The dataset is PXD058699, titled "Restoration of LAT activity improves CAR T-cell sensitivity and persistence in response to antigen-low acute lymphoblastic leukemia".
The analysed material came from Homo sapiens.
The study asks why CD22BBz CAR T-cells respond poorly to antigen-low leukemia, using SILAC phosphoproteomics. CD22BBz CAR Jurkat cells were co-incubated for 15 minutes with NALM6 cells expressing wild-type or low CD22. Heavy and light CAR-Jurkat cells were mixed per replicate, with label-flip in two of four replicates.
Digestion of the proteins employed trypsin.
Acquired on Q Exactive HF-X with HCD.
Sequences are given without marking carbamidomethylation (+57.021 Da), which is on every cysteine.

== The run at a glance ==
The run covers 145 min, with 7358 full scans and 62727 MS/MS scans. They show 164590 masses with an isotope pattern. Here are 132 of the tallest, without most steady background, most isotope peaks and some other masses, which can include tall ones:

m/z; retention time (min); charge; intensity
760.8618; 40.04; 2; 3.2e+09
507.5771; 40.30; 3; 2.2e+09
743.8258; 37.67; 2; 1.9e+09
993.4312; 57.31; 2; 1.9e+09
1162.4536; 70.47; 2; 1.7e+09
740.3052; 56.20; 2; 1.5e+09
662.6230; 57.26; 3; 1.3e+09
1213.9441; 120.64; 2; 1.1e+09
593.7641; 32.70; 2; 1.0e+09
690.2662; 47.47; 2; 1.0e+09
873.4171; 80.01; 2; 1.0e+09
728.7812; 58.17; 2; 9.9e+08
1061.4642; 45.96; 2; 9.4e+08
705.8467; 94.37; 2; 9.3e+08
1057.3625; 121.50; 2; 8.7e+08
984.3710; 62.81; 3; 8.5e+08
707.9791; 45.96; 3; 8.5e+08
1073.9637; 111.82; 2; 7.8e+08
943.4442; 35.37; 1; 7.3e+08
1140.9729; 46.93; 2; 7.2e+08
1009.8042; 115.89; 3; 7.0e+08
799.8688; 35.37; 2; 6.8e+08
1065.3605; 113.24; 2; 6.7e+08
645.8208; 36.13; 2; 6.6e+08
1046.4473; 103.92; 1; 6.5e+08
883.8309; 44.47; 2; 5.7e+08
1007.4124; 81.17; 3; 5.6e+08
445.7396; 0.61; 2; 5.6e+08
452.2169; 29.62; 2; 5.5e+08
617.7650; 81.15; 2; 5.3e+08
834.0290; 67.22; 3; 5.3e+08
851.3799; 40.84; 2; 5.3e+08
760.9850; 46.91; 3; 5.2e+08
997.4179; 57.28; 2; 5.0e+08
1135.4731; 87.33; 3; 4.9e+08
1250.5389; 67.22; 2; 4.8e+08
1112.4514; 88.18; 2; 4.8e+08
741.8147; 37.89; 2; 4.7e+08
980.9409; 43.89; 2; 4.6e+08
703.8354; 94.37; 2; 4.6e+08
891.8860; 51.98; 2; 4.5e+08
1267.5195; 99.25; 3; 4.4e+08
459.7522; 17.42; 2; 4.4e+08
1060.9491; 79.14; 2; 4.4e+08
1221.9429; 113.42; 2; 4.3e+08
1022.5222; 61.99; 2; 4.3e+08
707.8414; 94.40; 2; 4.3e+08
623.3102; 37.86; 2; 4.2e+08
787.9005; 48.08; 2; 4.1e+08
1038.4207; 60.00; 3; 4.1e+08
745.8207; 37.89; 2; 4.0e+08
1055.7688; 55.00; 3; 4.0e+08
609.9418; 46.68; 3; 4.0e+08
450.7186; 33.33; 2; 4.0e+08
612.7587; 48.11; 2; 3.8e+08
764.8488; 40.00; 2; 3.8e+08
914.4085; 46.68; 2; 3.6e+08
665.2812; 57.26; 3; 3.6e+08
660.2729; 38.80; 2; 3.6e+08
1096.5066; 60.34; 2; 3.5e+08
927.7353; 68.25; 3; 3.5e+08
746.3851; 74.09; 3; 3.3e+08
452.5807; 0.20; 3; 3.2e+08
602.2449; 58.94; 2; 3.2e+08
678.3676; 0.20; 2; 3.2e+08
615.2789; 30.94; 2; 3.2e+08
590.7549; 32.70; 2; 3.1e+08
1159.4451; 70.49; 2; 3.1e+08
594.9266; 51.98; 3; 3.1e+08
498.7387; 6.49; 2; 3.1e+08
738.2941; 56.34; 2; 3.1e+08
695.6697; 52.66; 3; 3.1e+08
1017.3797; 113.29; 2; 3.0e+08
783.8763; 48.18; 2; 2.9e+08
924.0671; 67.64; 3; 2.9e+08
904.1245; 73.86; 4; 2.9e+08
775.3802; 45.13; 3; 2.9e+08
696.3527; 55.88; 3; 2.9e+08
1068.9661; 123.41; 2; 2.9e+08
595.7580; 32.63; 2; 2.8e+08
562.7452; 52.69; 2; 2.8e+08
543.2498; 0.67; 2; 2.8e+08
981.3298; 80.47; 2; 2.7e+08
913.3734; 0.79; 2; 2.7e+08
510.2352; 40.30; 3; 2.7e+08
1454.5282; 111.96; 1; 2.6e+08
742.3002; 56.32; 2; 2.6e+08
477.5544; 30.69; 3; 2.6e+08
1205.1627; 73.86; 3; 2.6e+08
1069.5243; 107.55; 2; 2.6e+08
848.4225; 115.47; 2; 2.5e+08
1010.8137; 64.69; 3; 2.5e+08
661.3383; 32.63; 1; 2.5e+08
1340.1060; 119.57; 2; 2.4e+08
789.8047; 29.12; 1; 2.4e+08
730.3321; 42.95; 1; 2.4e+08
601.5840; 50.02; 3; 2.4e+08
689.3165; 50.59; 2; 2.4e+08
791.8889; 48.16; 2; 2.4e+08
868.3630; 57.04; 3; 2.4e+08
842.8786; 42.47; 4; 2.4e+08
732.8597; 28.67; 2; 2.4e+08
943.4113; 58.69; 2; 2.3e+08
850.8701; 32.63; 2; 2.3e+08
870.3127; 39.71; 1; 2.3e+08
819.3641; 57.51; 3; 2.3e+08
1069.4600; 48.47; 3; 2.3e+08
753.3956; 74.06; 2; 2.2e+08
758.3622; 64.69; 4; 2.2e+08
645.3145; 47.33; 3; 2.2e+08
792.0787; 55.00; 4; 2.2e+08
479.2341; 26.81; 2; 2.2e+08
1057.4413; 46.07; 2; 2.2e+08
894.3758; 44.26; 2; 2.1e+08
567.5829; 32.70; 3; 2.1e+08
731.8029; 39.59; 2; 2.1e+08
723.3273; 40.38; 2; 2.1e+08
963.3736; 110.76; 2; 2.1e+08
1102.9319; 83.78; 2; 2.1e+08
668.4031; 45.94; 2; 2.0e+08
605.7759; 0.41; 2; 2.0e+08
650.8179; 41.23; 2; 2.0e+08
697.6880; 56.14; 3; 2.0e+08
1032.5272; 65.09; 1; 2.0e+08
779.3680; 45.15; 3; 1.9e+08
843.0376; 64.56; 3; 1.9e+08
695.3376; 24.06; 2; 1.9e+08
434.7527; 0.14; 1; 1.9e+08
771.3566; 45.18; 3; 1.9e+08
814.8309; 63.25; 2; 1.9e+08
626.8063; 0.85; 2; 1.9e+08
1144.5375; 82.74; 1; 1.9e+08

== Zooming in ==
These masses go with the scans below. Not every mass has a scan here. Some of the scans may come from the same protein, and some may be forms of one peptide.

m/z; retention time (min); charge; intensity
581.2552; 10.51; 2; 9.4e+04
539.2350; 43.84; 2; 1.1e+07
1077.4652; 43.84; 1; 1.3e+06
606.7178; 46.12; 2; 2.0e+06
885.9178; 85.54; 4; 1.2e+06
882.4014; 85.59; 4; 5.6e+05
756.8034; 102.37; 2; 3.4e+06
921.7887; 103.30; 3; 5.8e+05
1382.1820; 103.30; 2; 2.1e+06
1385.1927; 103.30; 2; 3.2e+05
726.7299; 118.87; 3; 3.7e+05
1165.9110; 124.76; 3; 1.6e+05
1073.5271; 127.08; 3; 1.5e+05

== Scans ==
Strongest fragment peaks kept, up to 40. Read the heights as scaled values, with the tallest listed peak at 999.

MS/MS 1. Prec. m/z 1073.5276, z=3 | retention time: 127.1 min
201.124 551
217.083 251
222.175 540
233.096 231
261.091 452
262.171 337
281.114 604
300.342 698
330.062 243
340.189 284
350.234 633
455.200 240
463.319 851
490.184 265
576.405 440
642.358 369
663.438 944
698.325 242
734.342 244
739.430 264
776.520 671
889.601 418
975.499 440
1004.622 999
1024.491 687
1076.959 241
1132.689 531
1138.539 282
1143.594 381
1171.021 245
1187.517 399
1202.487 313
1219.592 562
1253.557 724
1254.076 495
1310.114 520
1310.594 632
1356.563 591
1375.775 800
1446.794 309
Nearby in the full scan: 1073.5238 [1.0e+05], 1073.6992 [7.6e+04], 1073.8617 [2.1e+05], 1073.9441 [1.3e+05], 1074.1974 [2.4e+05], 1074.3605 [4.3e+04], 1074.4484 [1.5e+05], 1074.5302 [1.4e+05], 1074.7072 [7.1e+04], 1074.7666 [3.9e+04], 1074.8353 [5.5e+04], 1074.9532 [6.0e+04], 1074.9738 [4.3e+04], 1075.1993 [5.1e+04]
Match: LSDS[+79.9663]TTGADSLLDISSEADQQDLLSLLQAK[+4.0251] (unlikely, 20%) or LSDSTTGADS[+79.9663]LLDISSEADQQDLLSLLQAK[+4.0251] (unlikely, 20%) or LSDST[+79.9663]TGADSLLDISSEADQQDLLSLLQAK[+4.0251] (unlikely, 15%) or LSDSTT[+79.9663]GADSLLDISSEADQQDLLSLLQAK[+4.0251] (unlikely, 10%) or none of these (unlikely, 35%)
Protein: Ankycorbin (RAI14, Q9P0K7), if the peptide is right
Labelled peaks (top candidate):
| m/z | ion |
|---|---|
| 1004.62 | y9 |
| 663.44 | y6 |
| 463.32 | y4 |
| 1375.78 | y12 |
| 776.52 | y7 |
| 350.23 | y3 |
| 1356.56 | b13 |
| 201.12 | b2 |
| 222.18 | y2 |
| 1132.69 | y10 |
| 576.41 | y5 |
| 889.60 | y8 |
| 217.08 | int(SE) |

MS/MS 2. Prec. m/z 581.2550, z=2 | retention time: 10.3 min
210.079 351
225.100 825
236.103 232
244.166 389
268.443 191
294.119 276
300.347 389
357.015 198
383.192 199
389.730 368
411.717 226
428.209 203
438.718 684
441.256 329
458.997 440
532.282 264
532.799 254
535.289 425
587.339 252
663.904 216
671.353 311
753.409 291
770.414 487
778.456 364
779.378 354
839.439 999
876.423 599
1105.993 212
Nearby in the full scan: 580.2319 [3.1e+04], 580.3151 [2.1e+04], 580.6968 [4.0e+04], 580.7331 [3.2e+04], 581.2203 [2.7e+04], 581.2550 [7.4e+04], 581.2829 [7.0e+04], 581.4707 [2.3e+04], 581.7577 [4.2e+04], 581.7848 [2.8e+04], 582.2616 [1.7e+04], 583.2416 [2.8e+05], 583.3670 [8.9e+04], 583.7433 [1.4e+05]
Match: SHS[+79.9663]VTEPYR[+6.0201] (confident, 98%)
Protein: Zinc finger and BTB domain-containing protein 11 (ZBTB11, O95625)
Labelled peaks:
| m/z | ion |
|---|---|
| 839.44 | y7-H3PO4 |
| 225.10 | b2 |
| 770.41 | y6 |
| 441.26 | y3 |
| 671.35 | y5 |
| 294.12 | b3-H3PO4 |

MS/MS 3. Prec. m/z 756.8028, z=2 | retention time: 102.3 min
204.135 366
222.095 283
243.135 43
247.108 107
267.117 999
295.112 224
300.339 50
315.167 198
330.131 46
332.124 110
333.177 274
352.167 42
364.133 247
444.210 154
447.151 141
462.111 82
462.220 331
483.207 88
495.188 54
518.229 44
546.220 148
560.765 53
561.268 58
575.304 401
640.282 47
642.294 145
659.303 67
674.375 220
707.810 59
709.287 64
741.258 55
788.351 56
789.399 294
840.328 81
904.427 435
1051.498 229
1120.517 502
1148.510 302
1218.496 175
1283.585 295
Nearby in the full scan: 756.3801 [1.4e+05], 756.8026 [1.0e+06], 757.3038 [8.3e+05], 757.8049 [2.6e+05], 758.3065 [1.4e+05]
Match: MYS[+79.9663]FDDVLEEGK (confident, 99%)
Protein: LIM domain only protein 7 (LMO7, Q8WWI1)
Labelled peaks:
| m/z | ion |
|---|---|
| 267.12 | a2 |
| 1120.52 | y10-H3PO4 |
| 904.43 | y8 |
| 575.30 | y5 |
| 204.14 | y2 |
| 462.22 | y4 |
| 1283.59 | y11-H3PO4 |
| 789.40 | y7 |
| 333.18 | y3 |
| 364.13 | b3-H3PO4 |
| 1051.50 | y9 |
| 295.11 | b2 |
| 674.38 | y6 |
| 315.17 | y3-H2O |
| 1218.50 | y10 |
| 444.21 | y4-H2O |
| 642.29 | y11-H3PO4 2+ |
| 462.11 | b3 |
| 840.33 | b7-H3PO4 |
| 707.81 | parent-H3PO4 2+ |
| 561.27 | y10-H3PO4 2+ 13C |
| 741.26 | b6-H3PO4 |
| 560.77 | y10-H3PO4 2+ |
| 330.13 | int(DDV) |
| 243.14 | int(LE) |

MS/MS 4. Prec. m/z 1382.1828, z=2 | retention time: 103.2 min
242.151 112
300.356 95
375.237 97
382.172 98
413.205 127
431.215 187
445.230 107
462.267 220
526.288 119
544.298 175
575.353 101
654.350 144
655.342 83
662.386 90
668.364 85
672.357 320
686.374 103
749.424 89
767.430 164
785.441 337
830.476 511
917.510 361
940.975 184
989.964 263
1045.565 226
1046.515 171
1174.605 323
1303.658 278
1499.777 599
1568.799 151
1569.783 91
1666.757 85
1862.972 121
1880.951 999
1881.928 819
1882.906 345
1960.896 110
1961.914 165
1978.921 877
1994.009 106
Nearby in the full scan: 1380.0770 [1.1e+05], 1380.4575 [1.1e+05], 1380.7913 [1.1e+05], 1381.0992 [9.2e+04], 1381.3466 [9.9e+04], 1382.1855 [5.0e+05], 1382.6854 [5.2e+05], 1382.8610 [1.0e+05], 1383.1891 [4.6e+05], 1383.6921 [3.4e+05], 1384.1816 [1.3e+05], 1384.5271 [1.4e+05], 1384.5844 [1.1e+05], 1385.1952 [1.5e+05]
Match: VTTEIQLPSQS[+79.9663]PVEEQSPASLSSLR (confident, 98%)
Protein: LIM domain only protein 7 (LMO7, Q8WWI1)
Labelled peaks:
| m/z | ion |
|---|---|
| 1880.95 | y18-H3PO4 |
| 1978.92 | y18 |
| 1499.78 | y14 |
| 830.48 | y8 |
| 917.51 | y9 |
| 785.44 | b7 |
| 1174.61 | y11 |
| 672.36 | b6 |
| 1303.66 | y12 |
| 989.96 | y18 2+ |
| 1045.57 | y10 |
| 462.27 | y4 |
| 431.22 | b4 |
| 940.98 | y18-H3PO4 2+ |
| 544.30 | b5 |
| 1046.52 | y19 2+ |
| 1961.91 | y18-NH3 |
| 767.43 | b7-H2O |
| 1568.80 | y15-H3PO4 |
| 654.35 | b6-H2O |
| 413.21 | b4-H2O |
| 526.29 | b5-H2O |
| 242.15 | int(IQ) |
| 1960.90 | y18-H2O |
| 445.23 | int(TTEI) |
| 1994.01 | y19-H3PO4 |
| 575.35 | y5 |
| 375.24 | y3 |
| 662.39 | y6 |
| 1666.76 | y15 |

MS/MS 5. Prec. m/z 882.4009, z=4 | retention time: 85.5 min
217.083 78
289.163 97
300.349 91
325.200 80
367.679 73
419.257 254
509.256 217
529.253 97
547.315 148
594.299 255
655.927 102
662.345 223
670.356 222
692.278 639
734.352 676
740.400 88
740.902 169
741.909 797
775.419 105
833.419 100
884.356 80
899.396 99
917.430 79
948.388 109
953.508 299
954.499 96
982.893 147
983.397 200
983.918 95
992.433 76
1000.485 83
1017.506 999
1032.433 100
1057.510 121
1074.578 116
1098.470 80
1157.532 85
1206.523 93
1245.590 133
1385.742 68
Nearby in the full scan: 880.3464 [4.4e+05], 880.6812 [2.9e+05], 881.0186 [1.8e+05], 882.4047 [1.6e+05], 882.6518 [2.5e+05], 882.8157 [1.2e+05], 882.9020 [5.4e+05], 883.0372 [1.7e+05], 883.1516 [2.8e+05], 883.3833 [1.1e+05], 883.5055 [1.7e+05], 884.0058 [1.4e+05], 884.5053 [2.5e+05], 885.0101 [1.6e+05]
Match: RVS[+79.9663]GPDPKPGSNCS[+79.9663]PAQSVLSEVPSVPTNGM[+15.9949]AK (likely, 75%) or RVS[+79.9663]GPDPKPGS[+79.9663]NCSPAQSVLSEVPSVPTNGM[+15.9949]AK (unlikely, 15%)
Protein: Ubiquitin-like modifier-activating enzyme 1 (UBA1, P22314)
Labelled peaks (top candidate):
| m/z | ion |
|---|---|
| 1017.51 | y10 |
| 734.35 | y7 |
| 692.28 | b6 |
| 953.51 | y10-CH4SO |
| 594.30 | b6-H3PO4 |
| 670.36 | y7-CH4SO |
| 509.26 | y10 2+ |
| 983.40 | b18-H2O 2+ 13C |
| 982.89 | b18-H2O 2+ |
| 948.39 | b17 2+ |
| 1032.43 | b19-H2O 2+ |
| 833.42 | y8 |
| 1000.49 | y10-NH3 |
| 884.36 | b16 2+ |
| 325.20 | b3-H3PO4 |
| 917.43 | b8 |
| 217.08 | int(SE) |
| 992.43 | b19-H3PO4 2+ |
| 367.68 | y7 2+ |

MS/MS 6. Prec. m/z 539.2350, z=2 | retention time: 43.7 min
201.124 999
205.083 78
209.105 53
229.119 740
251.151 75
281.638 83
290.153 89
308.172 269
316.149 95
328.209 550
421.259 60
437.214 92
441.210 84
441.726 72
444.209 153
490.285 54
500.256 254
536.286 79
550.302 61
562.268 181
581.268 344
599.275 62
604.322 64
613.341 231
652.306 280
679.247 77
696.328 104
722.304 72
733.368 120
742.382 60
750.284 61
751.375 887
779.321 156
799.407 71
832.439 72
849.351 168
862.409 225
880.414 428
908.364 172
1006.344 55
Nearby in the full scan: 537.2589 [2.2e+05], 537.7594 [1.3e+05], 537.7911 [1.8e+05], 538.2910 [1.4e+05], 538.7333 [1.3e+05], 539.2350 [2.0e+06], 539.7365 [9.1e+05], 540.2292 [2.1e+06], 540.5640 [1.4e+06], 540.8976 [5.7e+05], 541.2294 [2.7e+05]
Match: VEVAHIS[+79.9663]GGE (confident, 99%)
Protein: Zinc finger and BTB domain-containing protein 11 (ZBTB11, O95625)
Labelled peaks:
| m/z | ion |
|---|---|
| 201.12 | a2 |
| 751.38 | y8-H3PO4 |
| 229.12 | b2 |
| 880.41 | y9-H3PO4 |
| 581.27 | y6-H3PO4 |
| 652.31 | y7-H3PO4 |
| 308.17 | int(VAH) |
| 849.35 | y8 |
| 444.21 | y5-H3PO4 |
| 437.21 | int(EVAH) |
| 536.29 | b5 |
| 205.08 | y2 |
| 679.25 | y6 |
| 251.15 | int(HI) |
| 832.44 | b9-H3PO4 |
| 750.28 | y7 |
| 421.26 | int(VAHI) |
| 209.11 | int(AH) |

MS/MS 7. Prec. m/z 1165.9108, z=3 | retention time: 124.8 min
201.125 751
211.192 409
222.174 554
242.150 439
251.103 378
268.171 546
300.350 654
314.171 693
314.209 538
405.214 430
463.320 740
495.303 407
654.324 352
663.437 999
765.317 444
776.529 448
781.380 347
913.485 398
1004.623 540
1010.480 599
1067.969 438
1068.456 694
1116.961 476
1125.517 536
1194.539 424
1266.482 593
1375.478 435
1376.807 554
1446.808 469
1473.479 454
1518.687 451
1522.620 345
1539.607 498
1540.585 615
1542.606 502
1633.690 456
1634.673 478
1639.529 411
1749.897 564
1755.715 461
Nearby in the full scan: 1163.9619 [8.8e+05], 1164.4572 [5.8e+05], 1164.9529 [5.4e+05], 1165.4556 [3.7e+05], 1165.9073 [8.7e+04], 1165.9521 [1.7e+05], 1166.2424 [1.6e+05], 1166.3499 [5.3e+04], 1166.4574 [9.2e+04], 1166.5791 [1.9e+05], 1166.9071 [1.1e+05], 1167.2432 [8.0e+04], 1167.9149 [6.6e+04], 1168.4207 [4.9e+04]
Match: DR[+6.0201]LSDSTTGADS[+79.9663]LLDISSEADQQDLLSLLQAK[+4.0251] (likely, 70%) or DR[+6.0201]LSDSTTGADSLLDIS[+79.9663]SEADQQDLLSLLQAK[+4.0251] (unlikely, 10%) or DR[+6.0201]LSDSTTGADSLLDISS[+79.9663]EADQQDLLSLLQAK[+4.0251] (unlikely, 5%)
Protein: Ankycorbin (RAI14, Q9P0K7)
Labelled peaks (top candidate):
| m/z | ion |
|---|---|
| 663.44 | y6 |
| 463.32 | y4 |
| 1010.48 | b10 |
| 1749.90 | y16 |
| 222.17 | y2 |
| 1004.62 | y9 |
| 314.21 | int(LLS) |
| 1125.52 | b11 |
| 1446.81 | y13 |
| 1633.69 | b15 |
| 1518.69 | b14 |
| 776.53 | y7 |
| 1194.54 | b12-H3PO4 |
| 654.32 | b13-H3PO4 2+ |
| 781.38 | b7 |

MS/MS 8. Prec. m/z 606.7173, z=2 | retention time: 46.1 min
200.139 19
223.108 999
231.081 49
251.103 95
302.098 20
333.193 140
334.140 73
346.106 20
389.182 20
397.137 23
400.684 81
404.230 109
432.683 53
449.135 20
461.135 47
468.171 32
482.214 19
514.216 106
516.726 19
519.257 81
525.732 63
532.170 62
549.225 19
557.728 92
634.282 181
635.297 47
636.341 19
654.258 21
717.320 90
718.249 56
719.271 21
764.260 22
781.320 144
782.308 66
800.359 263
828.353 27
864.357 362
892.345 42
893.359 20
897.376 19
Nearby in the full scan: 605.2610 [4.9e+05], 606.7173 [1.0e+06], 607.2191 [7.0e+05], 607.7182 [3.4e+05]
Match: SYT[+79.9663]M[+15.9949]DDAWK (confident, 99%)
Protein: LIM domain only protein 7 (LMO7, Q8WWI1)
Labelled peaks:
| m/z | ion |
|---|---|
| 223.11 | a2 |
| 864.36 | y7-H3PO4 |
| 634.28 | y5 |
| 781.32 | y6 |
| 333.19 | y2 |
| 404.23 | y3 |
| 514.22 | y8-H3PO4 2+ |
| 251.10 | b2 |
| 557.73 | parent-H3PO4 2+ |
| 717.32 | y6-CH4SO |
| 519.26 | y4 |
| 334.14 | b3-H3PO4 |
| 432.68 | y7-H3PO4 2+ |
| 449.14 | int(M[+15.9949]DDA) |
| 302.10 | int(DDA) |

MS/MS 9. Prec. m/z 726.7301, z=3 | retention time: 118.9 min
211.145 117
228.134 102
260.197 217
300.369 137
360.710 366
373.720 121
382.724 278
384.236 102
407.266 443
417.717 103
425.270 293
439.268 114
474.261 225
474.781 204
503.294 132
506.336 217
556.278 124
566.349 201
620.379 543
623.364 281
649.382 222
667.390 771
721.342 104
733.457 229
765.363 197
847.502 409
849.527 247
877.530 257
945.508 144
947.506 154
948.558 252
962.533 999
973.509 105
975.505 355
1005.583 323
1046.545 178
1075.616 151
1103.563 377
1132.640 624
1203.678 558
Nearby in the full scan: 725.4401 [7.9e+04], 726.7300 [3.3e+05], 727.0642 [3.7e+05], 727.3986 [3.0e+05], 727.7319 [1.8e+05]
Match: INRLST[+79.9663]PIAGLDNINVFLK (possible, 50%) or INRLS[+79.9663]TPIAGLDNINVFLK (possible, 45%)
Protein: LIM domain only protein 7 (LMO7, Q8WWI1)
Labelled peaks (top candidate):
| m/z | ion |
|---|---|
| 962.53 | y8 |
| 667.39 | b6-H3PO4 |
| 1132.64 | y10 |
| 1203.68 | y11 |
| 620.38 | y5 |
| 407.27 | y3 |
| 847.50 | y7 |
| 1103.56 | b10 |
| 975.51 | b8 |
| 1005.58 | b10-H3PO4 |
| 382.72 | b7-H3PO4 2+ |
| 877.53 | b8-H3PO4 |
| 948.56 | b9-H3PO4 |
| 733.46 | y6 |
| 260.20 | y2 |
| 506.34 | y4 |
| 474.78 | b9-H3PO4 2+ |
| 566.35 | b5-H2O |
| 765.36 | b6 |
| 1046.55 | b9 |
| 947.51 | a8 |
| 1075.62 | y9 |
| 945.51 | y8-NH3 |
| 503.29 | b10-H3PO4 2+ |
| 211.15 | int(PI) |
| 439.27 | b8-H3PO4 2+ |
| 228.13 | b2 |
| 384.24 | b3 |

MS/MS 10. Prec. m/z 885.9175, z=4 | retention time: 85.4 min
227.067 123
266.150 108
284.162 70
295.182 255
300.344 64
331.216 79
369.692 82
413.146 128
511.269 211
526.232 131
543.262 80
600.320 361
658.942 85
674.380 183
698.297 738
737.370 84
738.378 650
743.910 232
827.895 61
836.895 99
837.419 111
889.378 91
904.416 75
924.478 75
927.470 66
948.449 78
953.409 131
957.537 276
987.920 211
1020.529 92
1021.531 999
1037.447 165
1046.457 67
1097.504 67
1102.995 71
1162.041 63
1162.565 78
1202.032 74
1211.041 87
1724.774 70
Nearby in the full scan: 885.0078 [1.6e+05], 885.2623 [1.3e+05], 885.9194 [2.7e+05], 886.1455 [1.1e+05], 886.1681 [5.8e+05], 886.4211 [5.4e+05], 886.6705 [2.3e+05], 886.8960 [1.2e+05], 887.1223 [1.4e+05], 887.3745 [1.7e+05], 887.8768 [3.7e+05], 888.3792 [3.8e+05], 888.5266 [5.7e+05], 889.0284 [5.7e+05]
Match: R[+6.0201]VS[+79.9663]GPDPK[+4.0251]PGSNCS[+79.9663]PAQSVLSEVPSVPTNGM[+15.9949]AK[+4.0251] (likely, 75%) or R[+6.0201]VS[+79.9663]GPDPK[+4.0251]PGS[+79.9663]NCSPAQSVLSEVPSVPTNGM[+15.9949]AK[+4.0251] (unlikely, 15%)
Protein: Ubiquitin-like modifier-activating enzyme 1 (UBA1, P22314)
Labelled peaks (top candidate):
| m/z | ion |
|---|---|
| 1021.53 | y10 |
| 698.30 | b6 |
| 738.38 | y7 |
| 600.32 | b6-H3PO4 |
| 957.54 | y10-CH4SO |
| 511.27 | y10 2+ |
| 987.92 | b18-H2O 2+ |
| 674.38 | y7-CH4SO |
| 1037.45 | b19-H2O 2+ |
| 953.41 | b17 2+ |
| 266.15 | int(VPS-H2O) |
| 889.38 | b16 2+ |
| 1211.04 | b22 2+ |
| 369.69 | y7 2+ |
| 331.22 | b3-H3PO4 |
| 924.48 | y9 |
| 904.42 | b17-H3PO4 2+ |
| 1202.03 | b22-H2O 2+ |
| 1103.00 | b20 2+ |
| 284.16 | int(VPS) |
| 1046.46 | b19 2+ |
| 927.47 | b8 |
| 1162.04 | b22-H3PO4 2+ |

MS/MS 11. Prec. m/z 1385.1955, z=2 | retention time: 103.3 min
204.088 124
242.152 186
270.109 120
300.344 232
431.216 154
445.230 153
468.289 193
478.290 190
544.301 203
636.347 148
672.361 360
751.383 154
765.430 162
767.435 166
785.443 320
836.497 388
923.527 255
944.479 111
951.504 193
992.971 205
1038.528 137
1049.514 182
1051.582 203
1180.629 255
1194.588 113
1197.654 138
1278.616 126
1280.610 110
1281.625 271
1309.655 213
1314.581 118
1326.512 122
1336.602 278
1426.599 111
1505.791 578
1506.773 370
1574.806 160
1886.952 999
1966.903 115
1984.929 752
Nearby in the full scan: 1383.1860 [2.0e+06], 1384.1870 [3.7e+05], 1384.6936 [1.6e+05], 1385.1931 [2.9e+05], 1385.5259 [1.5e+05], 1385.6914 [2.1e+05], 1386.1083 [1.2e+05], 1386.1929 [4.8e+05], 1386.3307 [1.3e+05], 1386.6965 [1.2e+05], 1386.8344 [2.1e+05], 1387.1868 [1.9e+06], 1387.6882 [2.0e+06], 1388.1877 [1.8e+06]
Relative to scan 4, this peptide measures about 6.03 Da heavier. Recurring here: that scan's b4, b5, b6 and b7. Shifted by that mass: scan 4's y4 to 468.29, y8 to 836.50, y9 to 923.53, y10 to 1051.58, y11 to 1180.63.
Match: VTTEIQLPSQS[+79.9663]PVEEQSPASLSSLR[+6.0201] (probable, 95%)
Protein: LIM domain only protein 7 (LMO7, Q8WWI1)
Labelled peaks:
| m/z | ion |
|---|---|
| 1886.95 | y18-H3PO4 |
| 1984.93 | y18 |
| 1505.79 | y14 |
| 836.50 | y8 |
| 672.36 | b6 |
| 785.44 | b7 |
| 1180.63 | y11 |
| 923.53 | y9 |
| 1309.66 | y12 |
| 992.97 | y18 2+ |
| 544.30 | b5 |
| 1051.58 | y10 |
| 468.29 | y4 |
| 951.50 | b9-H2O |
| 242.15 | int(IQ) |
| 1049.51 | y19 2+ |
| 767.44 | b7-H2O |
| 1574.81 | y15-H3PO4 |
| 431.22 | b4 |
| 445.23 | int(TTEI) |
| 1966.90 | y18-H2O |

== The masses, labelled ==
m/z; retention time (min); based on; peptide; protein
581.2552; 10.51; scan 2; SHS[+79.9663]VTEPYR[+6.0201]; ZBTB11
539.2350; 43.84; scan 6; VEVAHIS[+79.9663]GGE; ZBTB11
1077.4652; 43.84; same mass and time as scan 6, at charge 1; VEVAHIS[+79.9663]GGE; ZBTB11
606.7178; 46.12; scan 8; SYT[+79.9663]M[+15.9949]DDAWK; LMO7
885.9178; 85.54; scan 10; R[+6.0201]VS[+79.9663]GPDPK[+4.0251]PGSNCS[+79.9663]PAQSVLSEVPSVPTNGM[+15.9949]AK[+4.0251] (site uncertain); UBA1
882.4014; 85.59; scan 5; RVS[+79.9663]GPDPKPGSNCS[+79.9663]PAQSVLSEVPSVPTNGM[+15.9949]AK (site uncertain); UBA1
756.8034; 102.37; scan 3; MYS[+79.9663]FDDVLEEGK; LMO7
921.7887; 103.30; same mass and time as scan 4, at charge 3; VTTEIQLPSQS[+79.9663]PVEEQSPASLSSLR; LMO7
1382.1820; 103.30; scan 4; VTTEIQLPSQS[+79.9663]PVEEQSPASLSSLR; LMO7
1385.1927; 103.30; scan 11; VTTEIQLPSQS[+79.9663]PVEEQSPASLSSLR[+6.0201]; LMO7
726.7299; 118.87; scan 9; INRLST[+79.9663]PIAGLDNINVFLK (site uncertain); LMO7
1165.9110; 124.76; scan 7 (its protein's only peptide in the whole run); DR[+6.0201]LSDSTTGADS[+79.9663]LLDISSEADQQDLLSLLQAK[+4.0251] (site uncertain); RAI14 (rests on one peptide)
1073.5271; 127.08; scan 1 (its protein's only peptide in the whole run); LSDS[+79.9663]TTGADSLLDISSEADQQDLLSLLQAK[+4.0251] (only a guess); RAI14, if the peptide is right (rests on one peptide)

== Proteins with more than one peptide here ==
- Scans 2 and 6: 2 peptides of Zinc finger and BTB domain-containing protein 11 (ZBTB11, O95625). These scans cover residues 815-823 and 1044-1053 of its 1053 residues.
- Scans 3, 4, 8, 9 and 11: 4 peptides of LIM domain only protein 7 (LMO7, Q8WWI1). These scans cover residues 112-130, 803-814, 857-881 and 930-938 of its 1683 residues.